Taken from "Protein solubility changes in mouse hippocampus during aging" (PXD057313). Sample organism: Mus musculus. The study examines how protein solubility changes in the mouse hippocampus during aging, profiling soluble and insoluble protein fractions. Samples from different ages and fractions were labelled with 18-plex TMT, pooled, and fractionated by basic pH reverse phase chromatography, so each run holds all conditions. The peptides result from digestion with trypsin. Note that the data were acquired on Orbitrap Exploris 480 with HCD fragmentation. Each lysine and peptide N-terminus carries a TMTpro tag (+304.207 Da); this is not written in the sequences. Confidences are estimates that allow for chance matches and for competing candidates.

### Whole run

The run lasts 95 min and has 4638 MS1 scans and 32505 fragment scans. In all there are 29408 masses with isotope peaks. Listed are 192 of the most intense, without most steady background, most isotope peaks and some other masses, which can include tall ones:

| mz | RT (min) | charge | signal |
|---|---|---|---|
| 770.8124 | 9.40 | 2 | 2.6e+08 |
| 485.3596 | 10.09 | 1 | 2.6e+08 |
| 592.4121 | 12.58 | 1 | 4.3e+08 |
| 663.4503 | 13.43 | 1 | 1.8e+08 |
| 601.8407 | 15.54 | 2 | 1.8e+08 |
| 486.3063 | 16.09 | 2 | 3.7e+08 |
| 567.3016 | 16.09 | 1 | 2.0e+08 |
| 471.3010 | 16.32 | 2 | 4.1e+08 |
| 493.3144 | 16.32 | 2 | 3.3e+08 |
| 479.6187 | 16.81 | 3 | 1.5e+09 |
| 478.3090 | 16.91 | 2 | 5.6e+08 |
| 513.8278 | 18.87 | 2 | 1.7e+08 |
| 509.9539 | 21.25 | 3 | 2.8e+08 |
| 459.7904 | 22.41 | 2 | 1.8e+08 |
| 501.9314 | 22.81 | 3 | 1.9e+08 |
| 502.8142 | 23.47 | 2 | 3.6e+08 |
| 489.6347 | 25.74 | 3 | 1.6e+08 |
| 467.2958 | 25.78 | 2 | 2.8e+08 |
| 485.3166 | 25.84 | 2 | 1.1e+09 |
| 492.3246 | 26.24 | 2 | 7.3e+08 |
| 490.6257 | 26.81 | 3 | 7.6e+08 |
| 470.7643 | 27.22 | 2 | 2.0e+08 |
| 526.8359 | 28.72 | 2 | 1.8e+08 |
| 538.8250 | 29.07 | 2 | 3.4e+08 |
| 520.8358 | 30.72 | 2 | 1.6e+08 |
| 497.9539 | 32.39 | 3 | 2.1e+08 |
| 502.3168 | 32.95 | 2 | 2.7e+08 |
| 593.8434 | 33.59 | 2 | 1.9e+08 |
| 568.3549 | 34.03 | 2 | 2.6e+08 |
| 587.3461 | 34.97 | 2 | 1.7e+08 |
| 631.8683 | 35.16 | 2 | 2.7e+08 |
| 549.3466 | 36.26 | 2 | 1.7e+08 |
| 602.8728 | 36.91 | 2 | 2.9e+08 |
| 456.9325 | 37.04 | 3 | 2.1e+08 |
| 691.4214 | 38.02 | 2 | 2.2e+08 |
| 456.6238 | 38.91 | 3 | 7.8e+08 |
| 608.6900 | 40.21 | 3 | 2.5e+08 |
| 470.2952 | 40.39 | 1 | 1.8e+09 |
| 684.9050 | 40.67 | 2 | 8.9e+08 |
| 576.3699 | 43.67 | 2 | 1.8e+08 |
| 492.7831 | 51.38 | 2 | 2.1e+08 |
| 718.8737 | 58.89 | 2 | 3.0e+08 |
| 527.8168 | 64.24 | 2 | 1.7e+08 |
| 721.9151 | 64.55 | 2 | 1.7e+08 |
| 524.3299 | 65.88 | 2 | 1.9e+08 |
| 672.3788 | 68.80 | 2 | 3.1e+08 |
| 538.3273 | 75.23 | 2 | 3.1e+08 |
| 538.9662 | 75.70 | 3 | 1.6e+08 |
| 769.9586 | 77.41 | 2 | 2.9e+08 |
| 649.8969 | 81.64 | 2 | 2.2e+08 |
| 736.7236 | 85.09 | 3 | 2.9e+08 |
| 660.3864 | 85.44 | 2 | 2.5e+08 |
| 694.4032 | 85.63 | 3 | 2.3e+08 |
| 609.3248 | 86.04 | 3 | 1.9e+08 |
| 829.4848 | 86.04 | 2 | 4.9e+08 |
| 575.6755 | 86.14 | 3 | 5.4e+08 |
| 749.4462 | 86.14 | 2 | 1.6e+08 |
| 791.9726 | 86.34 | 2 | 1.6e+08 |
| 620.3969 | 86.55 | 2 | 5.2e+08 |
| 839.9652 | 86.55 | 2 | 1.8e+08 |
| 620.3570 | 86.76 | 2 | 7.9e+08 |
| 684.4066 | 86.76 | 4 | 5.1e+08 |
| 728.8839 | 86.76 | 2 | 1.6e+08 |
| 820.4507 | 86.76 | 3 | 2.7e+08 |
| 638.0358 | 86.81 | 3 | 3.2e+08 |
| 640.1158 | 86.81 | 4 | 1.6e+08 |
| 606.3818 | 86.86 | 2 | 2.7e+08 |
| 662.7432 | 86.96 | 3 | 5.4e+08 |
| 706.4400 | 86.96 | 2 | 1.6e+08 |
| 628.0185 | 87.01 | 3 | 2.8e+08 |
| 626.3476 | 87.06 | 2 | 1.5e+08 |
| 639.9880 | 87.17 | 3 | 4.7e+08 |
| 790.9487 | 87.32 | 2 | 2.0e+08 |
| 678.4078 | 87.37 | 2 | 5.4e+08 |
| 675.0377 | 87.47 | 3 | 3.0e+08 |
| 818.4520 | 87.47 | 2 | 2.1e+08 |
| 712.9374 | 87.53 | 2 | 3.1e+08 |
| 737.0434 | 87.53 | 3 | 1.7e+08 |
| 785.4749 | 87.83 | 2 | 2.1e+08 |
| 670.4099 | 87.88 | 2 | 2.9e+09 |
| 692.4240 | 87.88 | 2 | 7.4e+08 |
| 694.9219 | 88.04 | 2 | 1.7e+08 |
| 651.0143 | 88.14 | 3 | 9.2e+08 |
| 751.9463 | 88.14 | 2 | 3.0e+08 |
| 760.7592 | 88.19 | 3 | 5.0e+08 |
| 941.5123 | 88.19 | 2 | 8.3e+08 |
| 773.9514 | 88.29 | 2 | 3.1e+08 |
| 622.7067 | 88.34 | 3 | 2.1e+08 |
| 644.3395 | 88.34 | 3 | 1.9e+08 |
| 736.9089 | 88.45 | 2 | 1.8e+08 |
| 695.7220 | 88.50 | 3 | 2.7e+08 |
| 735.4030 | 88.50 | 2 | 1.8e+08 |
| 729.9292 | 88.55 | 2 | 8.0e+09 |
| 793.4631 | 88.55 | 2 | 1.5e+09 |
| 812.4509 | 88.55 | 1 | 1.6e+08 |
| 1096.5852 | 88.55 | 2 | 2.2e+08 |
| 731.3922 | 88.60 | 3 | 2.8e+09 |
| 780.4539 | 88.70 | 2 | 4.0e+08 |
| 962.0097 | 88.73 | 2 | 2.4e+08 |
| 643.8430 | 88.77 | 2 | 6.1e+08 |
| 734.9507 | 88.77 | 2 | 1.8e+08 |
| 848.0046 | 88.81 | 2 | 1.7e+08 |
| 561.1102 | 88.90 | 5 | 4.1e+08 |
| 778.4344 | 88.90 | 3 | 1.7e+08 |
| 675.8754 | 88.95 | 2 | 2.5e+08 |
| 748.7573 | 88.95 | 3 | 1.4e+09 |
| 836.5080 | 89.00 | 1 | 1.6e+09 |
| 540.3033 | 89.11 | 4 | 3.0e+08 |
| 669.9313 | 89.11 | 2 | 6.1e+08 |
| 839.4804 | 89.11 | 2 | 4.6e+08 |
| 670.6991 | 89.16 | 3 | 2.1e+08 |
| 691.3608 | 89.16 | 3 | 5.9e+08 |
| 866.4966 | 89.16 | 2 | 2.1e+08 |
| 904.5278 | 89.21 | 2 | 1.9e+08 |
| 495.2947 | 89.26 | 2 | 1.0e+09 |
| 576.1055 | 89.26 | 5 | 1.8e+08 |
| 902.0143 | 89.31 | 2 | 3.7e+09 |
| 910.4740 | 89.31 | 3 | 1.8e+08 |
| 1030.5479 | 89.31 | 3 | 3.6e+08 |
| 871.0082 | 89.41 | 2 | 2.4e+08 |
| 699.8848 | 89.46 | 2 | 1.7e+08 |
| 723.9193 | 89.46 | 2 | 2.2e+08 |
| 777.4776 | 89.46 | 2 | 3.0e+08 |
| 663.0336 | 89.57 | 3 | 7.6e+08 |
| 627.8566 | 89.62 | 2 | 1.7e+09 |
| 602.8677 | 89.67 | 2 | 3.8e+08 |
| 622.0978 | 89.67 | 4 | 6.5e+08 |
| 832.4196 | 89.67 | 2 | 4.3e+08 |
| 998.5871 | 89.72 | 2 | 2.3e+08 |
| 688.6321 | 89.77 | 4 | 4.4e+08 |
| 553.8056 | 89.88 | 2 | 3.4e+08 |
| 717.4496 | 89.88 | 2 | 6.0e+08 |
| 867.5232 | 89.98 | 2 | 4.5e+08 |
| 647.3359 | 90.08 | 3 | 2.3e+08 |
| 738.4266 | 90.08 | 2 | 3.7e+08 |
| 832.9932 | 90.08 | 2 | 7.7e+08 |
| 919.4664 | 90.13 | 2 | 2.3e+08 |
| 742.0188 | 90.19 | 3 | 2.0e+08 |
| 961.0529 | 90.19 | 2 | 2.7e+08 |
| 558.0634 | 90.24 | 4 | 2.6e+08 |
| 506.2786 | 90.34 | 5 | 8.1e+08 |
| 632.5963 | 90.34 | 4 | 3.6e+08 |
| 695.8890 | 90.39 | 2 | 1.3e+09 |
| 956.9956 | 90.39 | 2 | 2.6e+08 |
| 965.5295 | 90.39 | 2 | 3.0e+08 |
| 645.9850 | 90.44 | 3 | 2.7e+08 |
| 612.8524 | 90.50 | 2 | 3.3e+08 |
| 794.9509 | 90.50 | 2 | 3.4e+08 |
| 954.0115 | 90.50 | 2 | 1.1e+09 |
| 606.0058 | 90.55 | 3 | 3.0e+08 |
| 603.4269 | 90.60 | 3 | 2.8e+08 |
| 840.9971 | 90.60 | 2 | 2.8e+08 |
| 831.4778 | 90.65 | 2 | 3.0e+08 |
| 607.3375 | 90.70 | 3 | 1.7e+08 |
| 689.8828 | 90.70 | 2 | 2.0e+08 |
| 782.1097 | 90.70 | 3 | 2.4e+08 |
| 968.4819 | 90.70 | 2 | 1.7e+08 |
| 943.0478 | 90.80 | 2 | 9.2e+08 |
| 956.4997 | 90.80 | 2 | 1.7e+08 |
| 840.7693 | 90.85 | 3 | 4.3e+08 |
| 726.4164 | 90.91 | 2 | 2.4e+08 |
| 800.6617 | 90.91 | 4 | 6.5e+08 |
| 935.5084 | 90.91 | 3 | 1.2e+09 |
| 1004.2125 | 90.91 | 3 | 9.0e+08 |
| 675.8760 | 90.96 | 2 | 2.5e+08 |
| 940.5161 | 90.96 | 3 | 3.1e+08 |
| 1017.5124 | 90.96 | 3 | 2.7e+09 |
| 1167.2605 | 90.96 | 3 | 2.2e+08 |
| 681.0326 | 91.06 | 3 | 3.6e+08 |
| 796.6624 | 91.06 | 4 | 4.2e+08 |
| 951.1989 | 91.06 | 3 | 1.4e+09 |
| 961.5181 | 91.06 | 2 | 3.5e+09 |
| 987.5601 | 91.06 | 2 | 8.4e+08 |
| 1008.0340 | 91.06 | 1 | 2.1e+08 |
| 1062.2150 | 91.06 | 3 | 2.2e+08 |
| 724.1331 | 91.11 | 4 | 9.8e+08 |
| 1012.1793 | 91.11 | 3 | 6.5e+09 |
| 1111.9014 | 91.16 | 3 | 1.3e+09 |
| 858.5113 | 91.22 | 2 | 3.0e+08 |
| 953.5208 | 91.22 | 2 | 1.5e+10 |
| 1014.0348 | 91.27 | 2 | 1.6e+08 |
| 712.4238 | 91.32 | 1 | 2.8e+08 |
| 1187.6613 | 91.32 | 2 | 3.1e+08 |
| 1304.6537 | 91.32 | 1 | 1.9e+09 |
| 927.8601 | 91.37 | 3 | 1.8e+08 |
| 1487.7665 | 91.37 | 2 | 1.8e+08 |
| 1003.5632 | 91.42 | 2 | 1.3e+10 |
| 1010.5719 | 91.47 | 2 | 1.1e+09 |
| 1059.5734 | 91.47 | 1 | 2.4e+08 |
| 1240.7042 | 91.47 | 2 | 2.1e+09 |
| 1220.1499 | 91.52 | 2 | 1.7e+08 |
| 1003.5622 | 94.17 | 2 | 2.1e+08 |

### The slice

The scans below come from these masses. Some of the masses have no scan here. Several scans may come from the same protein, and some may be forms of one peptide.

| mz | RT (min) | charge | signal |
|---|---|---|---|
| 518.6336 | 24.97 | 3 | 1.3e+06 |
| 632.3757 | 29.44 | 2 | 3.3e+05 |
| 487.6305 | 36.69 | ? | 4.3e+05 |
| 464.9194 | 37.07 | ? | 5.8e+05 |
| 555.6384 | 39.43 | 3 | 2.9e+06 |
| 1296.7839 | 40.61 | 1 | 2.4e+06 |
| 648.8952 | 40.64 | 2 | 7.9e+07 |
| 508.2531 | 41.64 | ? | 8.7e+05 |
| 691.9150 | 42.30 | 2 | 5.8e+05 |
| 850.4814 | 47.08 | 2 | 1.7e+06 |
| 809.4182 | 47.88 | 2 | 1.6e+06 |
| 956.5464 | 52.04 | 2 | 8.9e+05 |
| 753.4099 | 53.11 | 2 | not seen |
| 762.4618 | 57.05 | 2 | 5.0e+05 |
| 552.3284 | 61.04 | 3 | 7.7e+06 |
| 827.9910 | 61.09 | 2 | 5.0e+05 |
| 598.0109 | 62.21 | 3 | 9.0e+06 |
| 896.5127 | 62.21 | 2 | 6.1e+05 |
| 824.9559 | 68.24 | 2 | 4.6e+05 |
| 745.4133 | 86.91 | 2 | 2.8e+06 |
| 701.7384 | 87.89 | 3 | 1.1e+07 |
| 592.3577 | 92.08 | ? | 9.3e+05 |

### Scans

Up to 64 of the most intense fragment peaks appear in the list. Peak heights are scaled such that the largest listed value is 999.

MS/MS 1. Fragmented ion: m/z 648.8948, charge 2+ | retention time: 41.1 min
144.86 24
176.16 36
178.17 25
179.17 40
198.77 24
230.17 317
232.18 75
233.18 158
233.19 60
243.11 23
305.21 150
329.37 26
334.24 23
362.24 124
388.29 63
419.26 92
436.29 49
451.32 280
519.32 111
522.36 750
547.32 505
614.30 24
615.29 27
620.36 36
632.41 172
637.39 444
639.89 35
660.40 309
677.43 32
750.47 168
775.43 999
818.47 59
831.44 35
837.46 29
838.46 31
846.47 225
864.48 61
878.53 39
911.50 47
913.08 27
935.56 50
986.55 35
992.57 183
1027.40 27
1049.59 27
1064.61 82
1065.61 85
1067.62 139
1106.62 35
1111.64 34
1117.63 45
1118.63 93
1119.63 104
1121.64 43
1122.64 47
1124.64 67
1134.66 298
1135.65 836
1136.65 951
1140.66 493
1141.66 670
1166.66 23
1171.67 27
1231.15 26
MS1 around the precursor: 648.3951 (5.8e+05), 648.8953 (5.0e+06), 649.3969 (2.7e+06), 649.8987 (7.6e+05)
Leading candidate: GGQIDAK (0.99)
Labelled peaks:
144.86 24 ?
176.16 36 ?
178.17 25 ?
179.17 40 ?
198.77 24 ?
230.17 317 ?
232.18 75 ?
233.18 158 ?
233.19 60 ?
243.11 23 ?
305.21 150 tag ion
329.37 26 ?
334.24 23 a1+
362.24 124 b1+
388.29 63 ?
419.26 92 b2+
436.29 49 ?
451.32 280 y1+
519.32 111 a3+
522.36 750 y2+
547.32 505 b3+
614.30 24 ?
615.29 27 ?
620.36 36 y3-NH3+
632.41 172 a4+
637.39 444 y3+
639.89 35 precursor-H2O++
660.40 309 b4+
677.43 32 ?
750.47 168 y4+
775.43 999 b5+
818.47 59 a6+
831.44 35 ?
837.46 29 ?
838.46 31 ?
846.47 225 b6+
864.48 61 ?
878.53 39 y5+
911.50 47 ?
913.08 27 ?
935.56 50 y6+
986.55 35 ?
992.57 183 ?
1027.40 27 ?
1049.59 27 ?
1064.61 82 ?
1065.61 85 ?
1067.62 139 ?
1106.62 35 ?
1111.64 34 ?
1117.63 45 ?
1118.63 93 ?
1119.63 104 ?
1121.64 43 ?
1122.64 47 ?
1124.64 67 ?
1134.66 298 ?
1135.65 836 ?
1136.65 951 ?
1140.66 493 ?
1141.66 670 ?
1166.66 23 ?
1171.67 27 ?
1231.15 26 ?

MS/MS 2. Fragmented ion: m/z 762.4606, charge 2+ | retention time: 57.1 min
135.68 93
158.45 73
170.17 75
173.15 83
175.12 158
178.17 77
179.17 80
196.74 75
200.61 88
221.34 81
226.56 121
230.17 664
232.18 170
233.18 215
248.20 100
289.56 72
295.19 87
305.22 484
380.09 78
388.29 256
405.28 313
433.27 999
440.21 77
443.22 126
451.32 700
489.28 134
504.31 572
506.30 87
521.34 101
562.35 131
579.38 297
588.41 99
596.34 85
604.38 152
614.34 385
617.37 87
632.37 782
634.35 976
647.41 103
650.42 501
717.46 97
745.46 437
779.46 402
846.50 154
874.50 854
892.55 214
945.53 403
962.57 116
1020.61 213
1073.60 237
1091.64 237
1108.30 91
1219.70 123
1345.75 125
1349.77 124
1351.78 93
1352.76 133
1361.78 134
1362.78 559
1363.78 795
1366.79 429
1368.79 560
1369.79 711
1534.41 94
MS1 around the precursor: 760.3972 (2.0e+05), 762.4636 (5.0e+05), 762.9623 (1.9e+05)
Leading candidate: QAQLEAQK (0.99)
Labelled peaks:
135.68 93 ?
158.45 73 ?
170.17 75 ?
173.15 83 ?
175.12 158 ?
178.17 77 ?
179.17 80 ?
196.74 75 ?
200.61 88 ?
221.34 81 ?
226.56 121 ?
230.17 664 ?
232.18 170 ?
233.18 215 ?
248.20 100 ?
289.56 72 ?
295.19 87 ?
305.22 484 tag ion
380.09 78 ?
388.29 256 ?
405.28 313 a1+
433.27 999 b1+
440.21 77 ?
443.22 126 ?
451.32 700 y1+
489.28 134 ?
504.31 572 b2+
506.30 87 ?
521.34 101 ?
562.35 131 y2-NH3+
579.38 297 y2+
588.41 99 ?
596.34 85 ?
604.38 152 a3+
614.34 385 ?
617.37 87 ?
632.37 782 b3+
634.35 976 ?
647.41 103 ?
650.42 501 y3+
717.46 97 a4+
745.46 437 b4+
779.46 402 y4+
846.50 154 a5+
874.50 854 b5+
892.55 214 y5+
945.53 403 b6+
962.57 116 ?
1020.61 213 y6+
1073.60 237 b7+
1091.64 237 y7+
1108.30 91 ?
1219.70 123 ?
1345.75 125 ?
1349.77 124 ?
1351.78 93 ?
1352.76 133 ?
1361.78 134 ?
1362.78 559 ?
1363.78 795 ?
1366.79 429 ?
1368.79 560 ?
1369.79 711 ?
1534.41 94 ?

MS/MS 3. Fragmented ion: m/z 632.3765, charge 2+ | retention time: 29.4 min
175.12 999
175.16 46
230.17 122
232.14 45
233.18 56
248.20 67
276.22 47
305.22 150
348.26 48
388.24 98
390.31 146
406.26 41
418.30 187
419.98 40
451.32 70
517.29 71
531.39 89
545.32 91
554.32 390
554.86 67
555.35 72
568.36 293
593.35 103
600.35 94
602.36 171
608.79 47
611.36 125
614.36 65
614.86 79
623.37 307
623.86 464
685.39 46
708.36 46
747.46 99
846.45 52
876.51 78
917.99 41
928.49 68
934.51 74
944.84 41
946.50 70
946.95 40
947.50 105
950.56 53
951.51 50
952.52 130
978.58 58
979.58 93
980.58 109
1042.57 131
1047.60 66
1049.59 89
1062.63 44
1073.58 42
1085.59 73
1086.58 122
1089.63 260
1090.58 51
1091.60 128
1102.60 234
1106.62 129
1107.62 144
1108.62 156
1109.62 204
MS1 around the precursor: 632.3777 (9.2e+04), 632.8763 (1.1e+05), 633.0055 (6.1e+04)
Leading candidate: ILSEEGRR (0.25); alternatively something else (0.75)
Labelled peaks:
175.12 999 y1+
175.16 46 ?
230.17 122 ?
232.14 45 ?
233.18 56 ?
248.20 67 ?
276.22 47 ?
305.22 150 tag ion
348.26 48 ?
388.24 98 y3+
390.31 146 a1+
406.26 41 ?
418.30 187 b1+
419.98 40 ?
451.32 70 ?
517.29 71 y4+
531.39 89 b2+
545.32 91 b7++
554.32 390 ?
554.86 67 ?
555.35 72 ?
568.36 293 ?
593.35 103 ?
600.35 94 ?
602.36 171 ?
608.79 47 ?
611.36 125 ?
614.36 65 ?
614.86 79 ?
623.37 307 precursor-H2O++
623.86 464 precursor-NH3++
685.39 46 ?
708.36 46 ?
747.46 99 b4+
846.45 52 y7+
876.51 78 b5+
917.99 41 ?
928.49 68 ?
934.51 74 ?
944.84 41 ?
946.50 70 ?
946.95 40 ?
947.50 105 ?
950.56 53 ?
951.51 50 ?
952.52 130 ?
978.58 58 ?
979.58 93 ?
980.58 109 ?
1042.57 131 ?
1047.60 66 ?
1049.59 89 ?
1062.63 44 ?
1073.58 42 ?
1085.59 73 ?
1086.58 122 ?
1089.63 260 b7+
1090.58 51 ?
1091.60 128 ?
1102.60 234 ?
1106.62 129 ?
1107.62 144 ?
1108.62 156 ?
1109.62 204 ?

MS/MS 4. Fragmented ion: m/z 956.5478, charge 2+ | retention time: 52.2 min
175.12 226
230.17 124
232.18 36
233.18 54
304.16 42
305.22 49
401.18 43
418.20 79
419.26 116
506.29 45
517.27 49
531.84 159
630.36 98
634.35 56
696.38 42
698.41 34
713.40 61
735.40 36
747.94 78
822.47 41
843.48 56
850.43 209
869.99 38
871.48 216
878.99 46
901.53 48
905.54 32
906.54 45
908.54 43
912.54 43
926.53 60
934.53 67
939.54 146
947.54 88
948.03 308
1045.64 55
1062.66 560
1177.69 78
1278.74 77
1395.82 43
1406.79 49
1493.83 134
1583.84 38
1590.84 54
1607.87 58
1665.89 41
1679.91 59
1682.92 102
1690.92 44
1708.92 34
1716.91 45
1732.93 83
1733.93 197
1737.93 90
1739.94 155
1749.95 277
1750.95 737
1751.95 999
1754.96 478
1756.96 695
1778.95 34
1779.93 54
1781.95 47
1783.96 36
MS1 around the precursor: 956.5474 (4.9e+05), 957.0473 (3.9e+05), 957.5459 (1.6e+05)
Leading candidate: NSQTDKLVNER (0.99)
Labelled peaks:
175.12 226 y1+
230.17 124 ?
232.18 36 ?
233.18 54 ?
304.16 42 y2+
305.22 49 tag ion
401.18 43 y3-NH3+
418.20 79 y3+
419.26 116 b1+
506.29 45 b2+
517.27 49 y4+
531.84 159 y6++
630.36 98 y5+
634.35 56 b3+
696.38 42 ?
698.41 34 b7++
713.40 61 ?
735.40 36 b4+
747.94 78 b8++
822.47 41 ?
843.48 56 ?
850.43 209 b5+
869.99 38 ?
871.48 216 ?
878.99 46 ?
901.53 48 ?
905.54 32 ?
906.54 45 ?
908.54 43 ?
912.54 43 ?
926.53 60 ?
934.53 67 ?
939.54 146 ?
947.54 88 precursor-H2O++
948.03 308 precursor-NH3++
1045.64 55 y6-NH3+
1062.66 560 y6+
1177.69 78 y7+
1278.74 77 y8+
1395.82 43 b7+
1406.79 49 y9+
1493.83 134 y10+
1583.84 38 ?
1590.84 54 ?
1607.87 58 ?
1665.89 41 ?
1679.91 59 ?
1682.92 102 ?
1690.92 44 ?
1708.92 34 ?
1716.91 45 ?
1732.93 83 ?
1733.93 197 ?
1737.93 90 ?
1739.94 155 ?
1749.95 277 ?
1750.95 737 ?
1751.95 999 ?
1754.96 478 ?
1756.96 695 ?
1778.95 34 ?
1779.93 54 ?
1781.95 47 ?
1783.96 36 ?

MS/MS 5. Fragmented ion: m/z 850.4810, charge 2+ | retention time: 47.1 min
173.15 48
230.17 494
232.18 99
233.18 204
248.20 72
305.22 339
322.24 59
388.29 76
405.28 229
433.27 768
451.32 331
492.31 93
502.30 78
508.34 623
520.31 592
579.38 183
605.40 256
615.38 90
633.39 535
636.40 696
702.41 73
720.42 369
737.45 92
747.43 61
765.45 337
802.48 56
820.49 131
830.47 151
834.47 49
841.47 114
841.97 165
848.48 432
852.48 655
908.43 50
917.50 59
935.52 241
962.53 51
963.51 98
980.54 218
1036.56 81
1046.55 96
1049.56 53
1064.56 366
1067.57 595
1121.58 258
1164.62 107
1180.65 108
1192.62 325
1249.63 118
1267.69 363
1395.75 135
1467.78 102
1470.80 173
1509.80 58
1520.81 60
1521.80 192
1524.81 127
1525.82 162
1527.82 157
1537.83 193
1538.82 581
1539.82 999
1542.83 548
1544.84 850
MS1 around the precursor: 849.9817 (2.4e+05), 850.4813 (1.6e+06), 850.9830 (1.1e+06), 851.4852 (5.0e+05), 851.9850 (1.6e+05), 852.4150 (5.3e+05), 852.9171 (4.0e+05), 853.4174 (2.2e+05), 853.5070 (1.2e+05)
Leading candidate: QSLSQSEGAGK (0.99)
Labelled peaks:
173.15 48 ?
230.17 494 ?
232.18 99 ?
233.18 204 ?
248.20 72 ?
305.22 339 tag ion
322.24 59 ?
388.29 76 ?
405.28 229 a1+
433.27 768 b1+
451.32 331 y1+
492.31 93 a2+
502.30 78 b2-H2O+
508.34 623 y2+
520.31 592 b2+
579.38 183 y3+
605.40 256 a3+
615.38 90 b3-H2O+
633.39 535 b3+
636.40 696 y4+
702.41 73 b4-H2O+
720.42 369 b4+
737.45 92 ?
747.43 61 y5-H2O+
765.45 337 y5+
802.48 56 ?
820.49 131 a5+
830.47 151 b5-H2O+
834.47 49 y6-H2O+
841.47 114 precursor-H2O++
841.97 165 precursor-NH3++
848.48 432 b5+
852.48 655 y6+
908.43 50 ?
917.50 59 b6-H2O+
935.52 241 b6+
962.53 51 y7-H2O+
963.51 98 y7-NH3+
980.54 218 y7+
1036.56 81 a7+
1046.55 96 b7-H2O+
1049.56 53 y8-H2O+
1064.56 366 b7+
1067.57 595 y8+
1121.58 258 b8+
1164.62 107 a9+
1180.65 108 y9+
1192.62 325 b9+
1249.63 118 b10+
1267.69 363 y10+
1395.75 135 ?
1467.78 102 ?
1470.80 173 ?
1509.80 58 ?
1520.81 60 ?
1521.80 192 ?
1524.81 127 ?
1525.82 162 ?
1527.82 157 ?
1537.83 193 ?
1538.82 581 ?
1539.82 999 ?
1542.83 548 ?
1544.84 850 ?

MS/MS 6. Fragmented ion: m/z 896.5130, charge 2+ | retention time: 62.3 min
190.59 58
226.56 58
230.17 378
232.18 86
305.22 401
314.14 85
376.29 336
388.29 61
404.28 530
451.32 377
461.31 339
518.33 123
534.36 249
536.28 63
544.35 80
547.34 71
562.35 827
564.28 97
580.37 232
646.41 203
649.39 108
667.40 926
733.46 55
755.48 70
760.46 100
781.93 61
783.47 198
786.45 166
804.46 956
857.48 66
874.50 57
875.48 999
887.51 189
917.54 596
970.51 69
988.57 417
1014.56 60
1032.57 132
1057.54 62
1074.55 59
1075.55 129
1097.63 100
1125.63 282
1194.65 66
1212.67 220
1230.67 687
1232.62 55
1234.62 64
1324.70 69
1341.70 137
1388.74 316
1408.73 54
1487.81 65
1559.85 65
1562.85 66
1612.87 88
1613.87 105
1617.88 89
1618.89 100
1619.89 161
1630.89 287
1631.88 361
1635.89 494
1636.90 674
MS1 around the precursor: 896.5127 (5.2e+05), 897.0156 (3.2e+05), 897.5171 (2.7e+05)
Leading candidate: VGTPTDIHSEK (0.99)
Labelled peaks:
190.59 58 ?
226.56 58 ?
230.17 378 ?
232.18 86 ?
305.22 401 tag ion
314.14 85 internal PTD
376.29 336 a1+
388.29 61 ?
404.28 530 b1+
451.32 377 y1+
461.31 339 b2+
518.33 123 ?
534.36 249 a3+
536.28 63 ?
544.35 80 b3-H2O+
547.34 71 ?
562.35 827 b3+
564.28 97 internal PTDIH
580.37 232 y2+
646.41 203 ?
649.39 108 y3-H2O+
667.40 926 y3+
733.46 55 ?
755.48 70 ?
760.46 100 b5+
781.93 61 ?
783.47 198 ?
786.45 166 y4-H2O+
804.46 956 y4+
857.48 66 b6-H2O+
874.50 57 ?
875.48 999 b6+
887.51 189 precursor-H2O++
917.54 596 y5+
970.51 69 ?
988.57 417 b7+
1014.56 60 y6-H2O+
1032.57 132 y6+
1057.54 62 ?
1074.55 59 ?
1075.55 129 ?
1097.63 100 a8+
1125.63 282 b8+
1194.65 66 b9-H2O+
1212.67 220 b9+
1230.67 687 y8+
1232.62 55 ?
1234.62 64 ?
1324.70 69 ?
1341.70 137 b10+
1388.74 316 y10+
1408.73 54 ?
1487.81 65 ?
1559.85 65 ?
1562.85 66 ?
1612.87 88 ?
1613.87 105 ?
1617.88 89 ?
1618.89 100 ?
1619.89 161 ?
1630.89 287 ?
1631.88 361 ?
1635.89 494 ?
1636.90 674 ?

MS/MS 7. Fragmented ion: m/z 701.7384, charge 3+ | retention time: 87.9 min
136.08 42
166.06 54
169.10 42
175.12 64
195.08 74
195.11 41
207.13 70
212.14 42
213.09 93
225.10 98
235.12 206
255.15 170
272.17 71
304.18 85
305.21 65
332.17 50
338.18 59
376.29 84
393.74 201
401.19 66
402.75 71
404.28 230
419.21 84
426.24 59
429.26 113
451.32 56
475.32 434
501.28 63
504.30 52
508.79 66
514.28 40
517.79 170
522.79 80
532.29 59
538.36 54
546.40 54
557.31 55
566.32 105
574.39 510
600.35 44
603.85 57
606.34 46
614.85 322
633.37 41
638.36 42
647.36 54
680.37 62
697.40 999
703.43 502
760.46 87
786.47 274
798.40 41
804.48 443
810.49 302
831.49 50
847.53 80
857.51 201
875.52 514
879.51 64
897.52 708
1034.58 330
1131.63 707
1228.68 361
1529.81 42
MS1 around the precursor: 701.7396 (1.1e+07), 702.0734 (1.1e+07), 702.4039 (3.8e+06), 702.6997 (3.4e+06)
Leading candidate: VAVETAPPHSLPVTGAPR (0.99)
Labelled peaks:
136.08 42 ?
166.06 54 ?
169.10 42 internal AP
175.12 64 y1+
195.08 74 ?
195.11 41 internal PP
207.13 70 internal PH-CO
212.14 42 ?
213.09 93 ?
225.10 98 internal HS
235.12 206 internal PH
255.15 170 y2-NH3+
272.17 71 y2+
304.18 85 ?
305.21 65 tag ion
332.17 50 internal PPH
338.18 59 internal HSL
376.29 84 a1+
393.74 201 ?
401.19 66 ?
402.75 71 ?
404.28 230 b1+
419.21 84 internal PPHS
426.24 59 internal PVTGA
429.26 113 ?
451.32 56 ?
475.32 434 b2+
501.28 63 y5+
504.30 52 ?
508.79 66 y10-H2O++
514.28 40 ?
517.79 170 y10++
522.79 80 ?
532.29 59 internal PPHSL
538.36 54 ?
546.40 54 a3+
557.31 55 y11-H2O++
566.32 105 y11++
574.39 510 b3+
600.35 44 y6+
603.85 57 b9++
606.34 46 ?
614.85 322 y12++
633.37 41 ?
638.36 42 b10-H2O++
647.36 54 b10++
680.37 62 y7-NH3+
697.40 999 y7+
703.43 502 b4+
760.46 87 ?
786.47 274 b5-H2O+
798.40 41 ?
804.48 443 b5+
810.49 302 y8+
831.49 50 ?
847.53 80 a6+
857.51 201 b6-H2O+
875.52 514 b6+
879.51 64 y9-H2O+
897.52 708 y9+
1034.58 330 y10+
1131.63 707 y11+
1228.68 361 y12+
1529.81 42 y15+

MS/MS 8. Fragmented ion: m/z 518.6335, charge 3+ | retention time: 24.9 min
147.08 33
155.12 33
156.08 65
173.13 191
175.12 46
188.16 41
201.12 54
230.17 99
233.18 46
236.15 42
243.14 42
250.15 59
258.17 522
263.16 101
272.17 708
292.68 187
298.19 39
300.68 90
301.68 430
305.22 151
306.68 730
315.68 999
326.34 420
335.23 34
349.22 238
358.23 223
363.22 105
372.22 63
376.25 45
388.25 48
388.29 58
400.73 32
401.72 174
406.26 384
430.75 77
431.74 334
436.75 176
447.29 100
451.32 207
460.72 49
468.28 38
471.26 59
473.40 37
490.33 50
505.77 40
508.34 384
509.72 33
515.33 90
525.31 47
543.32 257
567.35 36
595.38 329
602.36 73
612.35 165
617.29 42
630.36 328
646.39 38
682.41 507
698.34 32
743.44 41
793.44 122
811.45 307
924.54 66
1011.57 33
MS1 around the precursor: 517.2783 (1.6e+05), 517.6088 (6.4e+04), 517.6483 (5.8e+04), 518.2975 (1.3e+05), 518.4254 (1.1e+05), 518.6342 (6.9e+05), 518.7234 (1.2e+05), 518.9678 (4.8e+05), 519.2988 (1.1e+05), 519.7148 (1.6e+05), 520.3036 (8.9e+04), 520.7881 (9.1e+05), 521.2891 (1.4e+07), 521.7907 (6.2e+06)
Leading candidate: THSIESSGK (0.99)
Labelled peaks:
147.08 33 ?
155.12 33 ?
156.08 65 ?
173.13 191 internal SI-CO
175.12 46 ?
188.16 41 ?
201.12 54 internal SI
230.17 99 ?
233.18 46 ?
236.15 42 ?
243.14 42 internal IE
250.15 59 ?
258.17 522 ?
263.16 101 b2-H2O++
272.17 708 b2++
292.68 187 ?
298.19 39 y3++
300.68 90 ?
301.68 430 ?
305.22 151 tag ion
306.68 730 b3-H2O++
315.68 999 b3++
326.34 420 ?
335.23 34 ?
349.22 238 ?
358.23 223 ?
363.22 105 b4-H2O++
372.22 63 b4++
376.25 45 ?
388.25 48 ?
388.29 58 ?
400.73 32 ?
401.72 174 ?
406.26 384 b1+
430.75 77 ?
431.74 334 ?
436.75 176 b5++
447.29 100 ?
451.32 207 y1+
460.72 49 ?
468.28 38 ?
471.26 59 b6-H2O++
473.40 37 ?
490.33 50 y2-H2O+
505.77 40 ?
508.34 384 y2+
509.72 33 ?
515.33 90 a2+
525.31 47 b2-H2O+
543.32 257 b2+
567.35 36 ?
595.38 329 y3+
602.36 73 a3+
612.35 165 b3-H2O+
617.29 42 ?
630.36 328 b3+
646.39 38 ?
682.41 507 y4+
698.34 32 ?
743.44 41 b4+
793.44 122 y5-H2O+
811.45 307 y5+
924.54 66 y6+
1011.57 33 y7+

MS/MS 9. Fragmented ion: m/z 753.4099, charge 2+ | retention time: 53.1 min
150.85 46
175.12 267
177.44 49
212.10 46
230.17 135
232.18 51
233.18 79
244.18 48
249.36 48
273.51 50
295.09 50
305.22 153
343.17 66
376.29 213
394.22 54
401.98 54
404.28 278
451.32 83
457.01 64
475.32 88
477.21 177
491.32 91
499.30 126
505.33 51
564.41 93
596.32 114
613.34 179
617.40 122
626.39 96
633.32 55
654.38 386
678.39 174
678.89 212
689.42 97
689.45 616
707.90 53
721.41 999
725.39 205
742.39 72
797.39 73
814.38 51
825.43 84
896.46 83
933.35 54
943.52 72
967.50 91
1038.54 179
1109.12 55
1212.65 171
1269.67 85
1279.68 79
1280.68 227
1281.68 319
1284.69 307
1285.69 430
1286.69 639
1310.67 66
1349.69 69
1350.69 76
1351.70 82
Leading candidate: VAAAM[Oxidation]ENPNLR (0.99)
Labelled peaks:
150.85 46 ?
175.12 267 y1+
177.44 49 ?
212.10 46 ?
230.17 135 ?
232.18 51 ?
233.18 79 ?
244.18 48 ?
249.36 48 ?
273.51 50 ?
295.09 50 ?
305.22 153 tag ion
343.17 66 ?
376.29 213 a1+
394.22 54 ?
401.98 54 ?
404.28 278 b1+
451.32 83 ?
457.01 64 ?
475.32 88 b2+
477.21 177 ?
491.32 91 ?
499.30 126 y4+
505.33 51 ?
564.41 93 ?
596.32 114 y5-NH3+
613.34 179 y5+
617.40 122 b4+
626.39 96 ?
633.32 55 ?
654.38 386 ?
678.39 174 ?
678.89 212 ?
689.42 97 ?
689.45 616 ?
707.90 53 ?
721.41 999 precursor-CH4SO++
725.39 205 ?
742.39 72 y6+
797.39 73 ?
814.38 51 ?
825.43 84 y7-CH4SO+
896.46 83 y8-CH4SO+
933.35 54 ?
943.52 72 b7-CH4SO+
967.50 91 y9-CH4SO+
1038.54 179 y10-CH4SO+
1109.12 55 ?
1212.65 171 ?
1269.67 85 ?
1279.68 79 ?
1280.68 227 ?
1281.68 319 ?
1284.69 307 ?
1285.69 430 ?
1286.69 639 ?
1310.67 66 ?
1349.69 69 ?
1350.69 76 ?
1351.70 82 ?

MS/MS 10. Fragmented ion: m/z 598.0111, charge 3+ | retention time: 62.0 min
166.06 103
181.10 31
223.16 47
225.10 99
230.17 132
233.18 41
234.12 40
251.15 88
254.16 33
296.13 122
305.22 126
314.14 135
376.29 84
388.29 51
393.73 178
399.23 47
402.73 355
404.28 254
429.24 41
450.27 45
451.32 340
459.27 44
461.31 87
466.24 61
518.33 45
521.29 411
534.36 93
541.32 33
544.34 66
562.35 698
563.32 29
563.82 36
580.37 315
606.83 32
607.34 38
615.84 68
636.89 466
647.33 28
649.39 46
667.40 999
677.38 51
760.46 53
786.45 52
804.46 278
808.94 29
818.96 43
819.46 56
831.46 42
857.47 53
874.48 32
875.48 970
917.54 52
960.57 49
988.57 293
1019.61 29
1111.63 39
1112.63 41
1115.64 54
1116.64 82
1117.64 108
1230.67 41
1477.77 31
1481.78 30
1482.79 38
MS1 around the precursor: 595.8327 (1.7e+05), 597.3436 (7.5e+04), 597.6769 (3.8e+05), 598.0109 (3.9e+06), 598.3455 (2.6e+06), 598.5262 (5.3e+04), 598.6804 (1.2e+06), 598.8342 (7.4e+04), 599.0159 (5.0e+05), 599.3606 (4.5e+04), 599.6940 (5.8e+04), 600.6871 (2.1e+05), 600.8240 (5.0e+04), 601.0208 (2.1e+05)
The same neutral mass as scan 6, at another charge and at about the same time. Shared peaks include that scan's b6+, b7+, y1+, y2+, y3+, y4+, y5+ and y8+.
Leading candidate: VGTPTDIHSEK (0.99)
Labelled peaks:
166.06 103 ?
181.10 31 ?
223.16 47 internal IH-CO
225.10 99 internal HS
230.17 132 ?
233.18 41 ?
234.12 40 ?
251.15 88 internal IH
254.16 33 ?
296.13 122 internal PTD-H2O
305.22 126 tag ion
314.14 135 internal PTD
376.29 84 a1+
388.29 51 ?
393.73 178 y4-H2O++
399.23 47 ?
402.73 355 y4++
404.28 254 b1+
429.24 41 ?
450.27 45 y5-H2O++
451.32 340 y1+
459.27 44 y5++
461.31 87 b2+
466.24 61 ?
518.33 45 ?
521.29 411 ?
534.36 93 a3+
541.32 33 ?
544.34 66 b3-H2O+
562.35 698 b3+
563.32 29 b8++
563.82 36 b8++ M+1
580.37 315 y2+
606.83 32 b9++
607.34 38 b9++ M+1
615.84 68 y8++
636.89 466 ?
647.33 28 ?
649.39 46 y3-H2O+
667.40 999 y3+
677.38 51 ?
760.46 53 b5+
786.45 52 y4-H2O+
804.46 278 y4+
808.94 29 ?
818.96 43 ?
819.46 56 ?
831.46 42 ?
857.47 53 b6-H2O+
874.48 32 ?
875.48 970 b6+
917.54 52 y5+
960.57 49 a7+
988.57 293 b7+
1019.61 29 ?
1111.63 39 ?
1112.63 41 ?
1115.64 54 ?
1116.64 82 ?
1117.64 108 ?
1230.67 41 y8+
1477.77 31 ?
1481.78 30 ?
1482.79 38 ?

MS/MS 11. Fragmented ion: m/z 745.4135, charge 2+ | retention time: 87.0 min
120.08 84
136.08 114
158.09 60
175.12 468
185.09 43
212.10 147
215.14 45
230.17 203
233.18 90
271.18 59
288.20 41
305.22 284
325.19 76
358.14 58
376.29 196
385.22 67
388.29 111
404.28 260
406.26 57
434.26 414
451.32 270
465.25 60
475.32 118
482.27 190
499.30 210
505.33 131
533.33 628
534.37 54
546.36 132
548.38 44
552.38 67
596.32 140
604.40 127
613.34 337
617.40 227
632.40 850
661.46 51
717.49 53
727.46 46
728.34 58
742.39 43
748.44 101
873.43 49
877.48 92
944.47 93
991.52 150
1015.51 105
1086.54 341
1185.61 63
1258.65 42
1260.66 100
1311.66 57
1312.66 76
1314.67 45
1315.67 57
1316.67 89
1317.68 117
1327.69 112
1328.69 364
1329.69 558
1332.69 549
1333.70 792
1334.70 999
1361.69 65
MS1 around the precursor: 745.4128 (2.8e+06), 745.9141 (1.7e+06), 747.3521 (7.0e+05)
Compared with scan 9, the neutral mass is about 15.99 Da lighter. The peaks in common include scan 9's b1+, b2+, b4+, y1+, y4+, y5+ and y6+.
Leading candidate: VAAAMENPNLR (0.99)
Labelled peaks:
120.08 84 ?
136.08 114 ?
158.09 60 y1-NH3+
175.12 468 y1+
185.09 43 ?
212.10 147 ?
215.14 45 ?
230.17 203 ?
233.18 90 ?
271.18 59 y2-NH3+
288.20 41 y2+
305.22 284 tag ion
325.19 76 internal PNL
358.14 58 ?
376.29 196 a1+
385.22 67 y3-NH3+
388.29 111 ?
404.28 260 b1+
406.26 57 ?
434.26 414 ?
451.32 270 ?
465.25 60 ?
475.32 118 b2+
482.27 190 y4-NH3+
499.30 210 y4+
505.33 131 ?
533.33 628 ?
534.37 54 ?
546.36 132 b3+
548.38 44 ?
552.38 67 ?
596.32 140 y5-NH3+
604.40 127 ?
613.34 337 y5+
617.40 227 b4+
632.40 850 ?
661.46 51 ?
717.49 53 ?
727.46 46 ?
728.34 58 ?
742.39 43 y6+
748.44 101 b5+
873.43 49 y7+
877.48 92 b6+
944.47 93 y8+
991.52 150 b7+
1015.51 105 y9+
1086.54 341 y10+
1185.61 63 ?
1258.65 42 ?
1260.66 100 ?
1311.66 57 ?
1312.66 76 ?
1314.67 45 ?
1315.67 57 ?
1316.67 89 ?
1317.68 117 ?
1327.69 112 ?
1328.69 364 ?
1329.69 558 ?
1332.69 549 ?
1333.70 792 ?
1334.70 999 ?
1361.69 65 ?

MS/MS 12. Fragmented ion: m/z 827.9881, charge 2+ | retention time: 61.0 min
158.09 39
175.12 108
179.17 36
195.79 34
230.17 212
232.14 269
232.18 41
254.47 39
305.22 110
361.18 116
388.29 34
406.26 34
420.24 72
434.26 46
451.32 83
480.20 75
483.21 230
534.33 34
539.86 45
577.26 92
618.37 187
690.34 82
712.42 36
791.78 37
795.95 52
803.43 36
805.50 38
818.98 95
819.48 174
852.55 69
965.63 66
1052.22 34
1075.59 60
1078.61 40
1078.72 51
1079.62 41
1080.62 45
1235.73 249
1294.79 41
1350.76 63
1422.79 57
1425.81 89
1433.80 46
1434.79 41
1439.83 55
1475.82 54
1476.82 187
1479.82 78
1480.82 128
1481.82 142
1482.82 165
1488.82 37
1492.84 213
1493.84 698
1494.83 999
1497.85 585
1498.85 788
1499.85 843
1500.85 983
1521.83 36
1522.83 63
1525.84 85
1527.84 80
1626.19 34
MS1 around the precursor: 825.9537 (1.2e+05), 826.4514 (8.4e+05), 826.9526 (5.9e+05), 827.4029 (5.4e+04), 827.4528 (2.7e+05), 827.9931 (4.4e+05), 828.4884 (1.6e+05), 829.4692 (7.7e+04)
Leading candidate: DKILSEEGR (0.99)
Labelled peaks:
158.09 39 y1-NH3+
175.12 108 y1+
179.17 36 ?
195.79 34 ?
230.17 212 ?
232.14 269 y2+
232.18 41 ?
254.47 39 ?
305.22 110 tag ion
361.18 116 y3+
388.29 34 ?
406.26 34 ?
420.24 72 b1+
434.26 46 ?
451.32 83 ?
480.20 75 ?
483.21 230 ?
534.33 34 ?
539.86 45 b4++
577.26 92 y5+
618.37 187 y8++
690.34 82 y6+
712.42 36 b7++
791.78 37 ?
795.95 52 ?
803.43 36 y7+
805.50 38 ?
818.98 95 precursor-H2O++
819.48 174 precursor-NH3++
852.55 69 b2+
965.63 66 b3+
1052.22 34 ?
1075.59 60 ?
1078.61 40 ?
1078.72 51 b4+
1079.62 41 ?
1080.62 45 ?
1235.73 249 y8+
1294.79 41 b6+
1350.76 63 ?
1422.79 57 ?
1425.81 89 ?
1433.80 46 ?
1434.79 41 ?
1439.83 55 ?
1475.82 54 ?
1476.82 187 ?
1479.82 78 ?
1480.82 128 ?
1481.82 142 ?
1482.82 165 ?
1488.82 37 ?
1492.84 213 ?
1493.84 698 ?
1494.83 999 ?
1497.85 585 ?
1498.85 788 ?
1499.85 843 ?
1500.85 983 ?
1521.83 36 ?
1522.83 63 ?
1525.84 85 ?
1527.84 80 ?
1626.19 34 ?

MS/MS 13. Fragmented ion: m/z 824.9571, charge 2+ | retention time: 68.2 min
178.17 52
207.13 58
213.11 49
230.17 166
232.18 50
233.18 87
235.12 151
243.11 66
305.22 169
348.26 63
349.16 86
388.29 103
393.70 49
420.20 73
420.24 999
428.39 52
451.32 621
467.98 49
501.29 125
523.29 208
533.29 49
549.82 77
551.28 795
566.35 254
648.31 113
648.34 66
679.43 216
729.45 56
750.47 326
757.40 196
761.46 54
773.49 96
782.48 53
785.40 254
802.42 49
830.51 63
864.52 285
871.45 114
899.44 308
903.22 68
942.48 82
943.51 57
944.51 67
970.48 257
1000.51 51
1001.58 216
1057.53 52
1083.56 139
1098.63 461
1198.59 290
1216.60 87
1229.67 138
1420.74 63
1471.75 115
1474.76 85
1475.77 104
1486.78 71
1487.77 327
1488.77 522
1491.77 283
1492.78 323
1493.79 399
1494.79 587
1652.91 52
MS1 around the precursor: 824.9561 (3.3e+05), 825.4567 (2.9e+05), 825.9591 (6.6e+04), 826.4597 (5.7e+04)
Leading candidate: DMPHNALDK (0.99)
Labelled peaks:
178.17 52 ?
207.13 58 internal PH-CO
213.11 49 ?
230.17 166 ?
232.18 50 ?
233.18 87 ?
235.12 151 internal PH
243.11 66 ?
305.22 169 tag ion
348.26 63 ?
349.16 86 internal PHN
388.29 103 ?
393.70 49 ?
420.20 73 internal PHNA
420.24 999 b1+
428.39 52 ?
451.32 621 y1+
467.98 49 ?
501.29 125 y6++
523.29 208 a2+
533.29 49 internal PHNAL
549.82 77 y7++
551.28 795 b2+
566.35 254 y2+
648.31 113 internal PHNALD
648.34 66 b3+
679.43 216 y3+
729.45 56 ?
750.47 326 y4+
757.40 196 a4+
761.46 54 ?
773.49 96 ?
782.48 53 ?
785.40 254 b4+
802.42 49 ?
830.51 63 ?
864.52 285 y5+
871.45 114 a5+
899.44 308 b5+
903.22 68 ?
942.48 82 a6+
943.51 57 ?
944.51 67 ?
970.48 257 b6+
1000.51 51 ?
1001.58 216 y6+
1057.53 52 ?
1083.56 139 b7+
1098.63 461 y7+
1198.59 290 b8+
1216.60 87 ?
1229.67 138 y8+
1420.74 63 ?
1471.75 115 ?
1474.76 85 ?
1475.77 104 ?
1486.78 71 ?
1487.77 327 ?
1488.77 522 ?
1491.77 283 ?
1492.78 323 ?
1493.79 399 ?
1494.79 587 ?
1652.91 52 ?

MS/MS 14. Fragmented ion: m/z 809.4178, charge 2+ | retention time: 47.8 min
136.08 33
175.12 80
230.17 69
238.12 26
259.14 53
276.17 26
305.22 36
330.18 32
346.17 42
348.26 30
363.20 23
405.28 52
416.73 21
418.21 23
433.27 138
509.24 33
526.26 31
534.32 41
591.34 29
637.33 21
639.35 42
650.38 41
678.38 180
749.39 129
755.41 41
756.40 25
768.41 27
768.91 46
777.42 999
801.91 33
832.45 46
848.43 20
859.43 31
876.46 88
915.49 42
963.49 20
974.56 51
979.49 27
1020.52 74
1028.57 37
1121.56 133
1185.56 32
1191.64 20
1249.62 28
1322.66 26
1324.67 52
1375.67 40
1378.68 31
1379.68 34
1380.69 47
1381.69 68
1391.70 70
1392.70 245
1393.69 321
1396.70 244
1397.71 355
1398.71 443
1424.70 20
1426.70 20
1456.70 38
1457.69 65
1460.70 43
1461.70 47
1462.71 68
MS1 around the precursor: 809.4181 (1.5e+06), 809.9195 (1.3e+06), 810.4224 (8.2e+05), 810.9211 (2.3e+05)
Leading candidate: QTGSPGM[Oxidation]IYSTR (0.99)
Labelled peaks:
136.08 33 immonium Y
175.12 80 y1+
230.17 69 ?
238.12 26 ?
259.14 53 y2-NH3+
276.17 26 y2+
305.22 36 tag ion
330.18 32 ?
346.17 42 y3-NH3+
348.26 30 ?
363.20 23 y3+
405.28 52 a1+
416.73 21 ?
418.21 23 ?
433.27 138 b1+
509.24 33 y4-NH3+
526.26 31 y4+
534.32 41 b2+
591.34 29 b3+
637.33 21 ?
639.35 42 y5+
650.38 41 a4+
678.38 180 b4+
749.39 129 ?
755.41 41 ?
756.40 25 ?
768.41 27 ?
768.91 46 ?
777.42 999 precursor-CH4SO++
801.91 33 ?
832.45 46 b6+
848.43 20 ?
859.43 31 ?
876.46 88 y8-CH4SO+
915.49 42 b7-CH4SO+
963.49 20 y9-CH4SO+
974.56 51 ?
979.49 27 b7+
1020.52 74 y10-CH4SO+
1028.57 37 b8-CH4SO+
1121.56 133 y11-CH4SO+
1185.56 32 y11+
1191.64 20 b9-CH4SO+
1249.62 28 ?
1322.66 26 ?
1324.67 52 b10-H2O+
1375.67 40 ?
1378.68 31 ?
1379.68 34 ?
1380.69 47 ?
1381.69 68 ?
1391.70 70 ?
1392.70 245 ?
1393.69 321 ?
1396.70 244 ?
1397.71 355 ?
1398.71 443 ?
1424.70 20 ?
1426.70 20 b11-NH3+
1456.70 38 ?
1457.69 65 ?
1460.70 43 ?
1461.70 47 ?
1462.71 68 ?

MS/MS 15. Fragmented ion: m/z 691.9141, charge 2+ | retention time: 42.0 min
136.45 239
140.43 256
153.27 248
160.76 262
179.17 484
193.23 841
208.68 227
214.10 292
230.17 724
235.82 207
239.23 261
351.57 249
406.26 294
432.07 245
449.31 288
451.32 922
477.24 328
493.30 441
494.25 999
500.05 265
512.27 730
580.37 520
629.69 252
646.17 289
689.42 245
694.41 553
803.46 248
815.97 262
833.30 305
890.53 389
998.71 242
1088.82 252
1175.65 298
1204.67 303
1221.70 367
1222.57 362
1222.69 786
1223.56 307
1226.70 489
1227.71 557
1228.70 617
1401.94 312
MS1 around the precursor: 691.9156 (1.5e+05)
Leading candidate: TSPVNEK (0.95)
Labelled peaks:
136.45 239 ?
140.43 256 ?
153.27 248 ?
160.76 262 ?
179.17 484 ?
193.23 841 ?
208.68 227 ?
214.10 292 ?
230.17 724 ?
235.82 207 ?
239.23 261 ?
351.57 249 ?
406.26 294 b1+
432.07 245 ?
449.31 288 ?
451.32 922 y1+
477.24 328 ?
493.30 441 b2+
494.25 999 ?
500.05 265 ?
512.27 730 ?
580.37 520 y2+
629.69 252 ?
646.17 289 ?
689.42 245 b4+
694.41 553 y3+
803.46 248 b5+
815.97 262 ?
833.30 305 ?
890.53 389 y5+
998.71 242 ?
1088.82 252 ?
1175.65 298 ?
1204.67 303 ?
1221.70 367 ?
1222.57 362 ?
1222.69 786 ?
1223.56 307 ?
1226.70 489 ?
1227.71 557 ?
1228.70 617 ?
1401.94 312 ?

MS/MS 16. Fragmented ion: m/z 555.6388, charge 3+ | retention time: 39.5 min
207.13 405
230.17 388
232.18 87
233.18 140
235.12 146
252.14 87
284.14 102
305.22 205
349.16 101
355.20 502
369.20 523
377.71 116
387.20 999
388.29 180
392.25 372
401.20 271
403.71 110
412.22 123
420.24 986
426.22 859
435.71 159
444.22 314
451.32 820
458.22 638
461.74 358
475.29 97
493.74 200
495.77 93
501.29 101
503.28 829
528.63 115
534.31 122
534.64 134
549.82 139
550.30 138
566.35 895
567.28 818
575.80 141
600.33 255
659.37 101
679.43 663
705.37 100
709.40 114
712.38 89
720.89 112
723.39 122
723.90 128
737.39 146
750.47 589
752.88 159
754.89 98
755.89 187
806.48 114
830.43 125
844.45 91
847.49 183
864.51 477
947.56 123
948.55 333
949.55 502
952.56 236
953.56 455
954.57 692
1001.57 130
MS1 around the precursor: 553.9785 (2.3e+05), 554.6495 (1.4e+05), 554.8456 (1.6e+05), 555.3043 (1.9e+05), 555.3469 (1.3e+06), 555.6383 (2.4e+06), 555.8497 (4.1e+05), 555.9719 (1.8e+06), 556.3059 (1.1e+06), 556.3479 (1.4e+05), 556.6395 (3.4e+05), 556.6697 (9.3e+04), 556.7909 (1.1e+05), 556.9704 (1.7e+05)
Compared with scan 13, this peptide measures about 15.99 Da heavier. Shared peaks include scan 13's y1+, y2+, y3+, y4+, y5+, y6+, y6++ and y7++. Moved by the same mass: scan 13's b2+ to 567.28.
Leading candidate: DM[Oxidation]PHNALDK (0.99)
Labelled peaks:
207.13 405 ?
230.17 388 ?
232.18 87 ?
233.18 140 ?
235.12 146 ?
252.14 87 ?
284.14 102 ?
305.22 205 tag ion
349.16 101 internal PHN
355.20 502 ?
369.20 523 ?
377.71 116 ?
387.20 999 ?
388.29 180 ?
392.25 372 a1+
401.20 271 b4++
403.71 110 ?
412.22 123 ?
420.24 986 b1+
426.22 859 ?
435.71 159 ?
444.22 314 ?
451.32 820 y1+
458.22 638 b5++
461.74 358 ?
475.29 97 ?
493.74 200 b6++
495.77 93 ?
501.29 101 y6++
503.28 829 b2-CH4SO+
528.63 115 ?
534.31 122 precursor-CH4SO+++
534.64 134 precursor-CH4SO+++ M+1
549.82 139 y7++
550.30 138 ?
566.35 895 y2+
567.28 818 b2+
575.80 141 ?
600.33 255 b3-CH4SO+
659.37 101 ?
679.43 663 y3+
705.37 100 ?
709.40 114 ?
712.38 89 ?
720.89 112 ?
723.39 122 ?
723.90 128 ?
737.39 146 b4-CH4SO+
750.47 589 y4+
752.88 159 ?
754.89 98 ?
755.89 187 ?
806.48 114 ?
830.43 125 ?
844.45 91 ?
847.49 183 y5-NH3+
864.51 477 y5+
947.56 123 ?
948.55 333 ?
949.55 502 ?
952.56 236 ?
953.56 455 ?
954.57 692 ?
1001.57 130 y6+

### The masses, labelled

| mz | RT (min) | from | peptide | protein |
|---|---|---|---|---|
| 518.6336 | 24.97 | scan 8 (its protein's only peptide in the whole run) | THSIESSGK | Map2k4 (rests on one peptide) |
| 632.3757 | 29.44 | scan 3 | ILSEEGRR (only a guess) | Kcnab2, if the peptide is right |
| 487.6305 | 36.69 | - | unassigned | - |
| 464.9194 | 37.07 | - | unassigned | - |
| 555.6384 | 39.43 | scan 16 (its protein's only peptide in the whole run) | DM[Oxidation]PHNALDK | Ptk2b (rests on one peptide) |
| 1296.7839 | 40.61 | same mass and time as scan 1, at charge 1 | GGQIDAK | Ank2 |
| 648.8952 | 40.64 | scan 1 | GGQIDAK | Ank2 |
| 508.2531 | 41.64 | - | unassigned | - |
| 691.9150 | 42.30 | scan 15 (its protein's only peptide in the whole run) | TSPVNEK | Agt (rests on one peptide) |
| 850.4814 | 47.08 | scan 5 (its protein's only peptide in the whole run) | QSLSQSEGAGK | Osbpl6 (rests on one peptide) |
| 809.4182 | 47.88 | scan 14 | QTGSPGM[Oxidation]IYSTR | Kcnab2 |
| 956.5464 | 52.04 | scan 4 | NSQTDKLVNER | Atp1a2 |
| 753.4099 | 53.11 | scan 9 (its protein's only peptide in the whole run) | VAAAM[Oxidation]ENPNLR | Ciao2a (rests on one peptide) |
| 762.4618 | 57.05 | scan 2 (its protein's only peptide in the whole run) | QAQLEAQK | Sh3bp5 (rests on one peptide) |
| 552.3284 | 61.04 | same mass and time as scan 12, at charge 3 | DKILSEEGR | Kcnab2 |
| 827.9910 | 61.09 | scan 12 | DKILSEEGR | Kcnab2 |
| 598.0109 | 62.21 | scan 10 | VGTPTDIHSEK | Ank2 |
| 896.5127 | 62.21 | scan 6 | VGTPTDIHSEK | Ank2 |
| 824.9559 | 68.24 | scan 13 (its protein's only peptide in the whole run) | DMPHNALDK | Ptk2b (rests on one peptide) |
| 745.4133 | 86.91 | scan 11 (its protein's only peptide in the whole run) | VAAAMENPNLR | Ciao2a (rests on one peptide) |
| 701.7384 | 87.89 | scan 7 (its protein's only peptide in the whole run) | VAVETAPPHSLPVTGAPR | Radil (rests on one peptide) |
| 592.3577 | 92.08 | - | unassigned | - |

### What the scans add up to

- Scans 1, 6 and 10: 2 peptides of Ankyrin-2 (Ank2, Q8C8R3). These scans cover residues 289-295 and 2230-2240 of its 3898 residues.
- Scans 12 and 14: 2 peptides of Voltage-gated potassium channel subunit beta-2 (Kcnab2, P62482). These scans cover residues 17-28 and 275-283 of its 367 residues. Scan 3 may belong here too.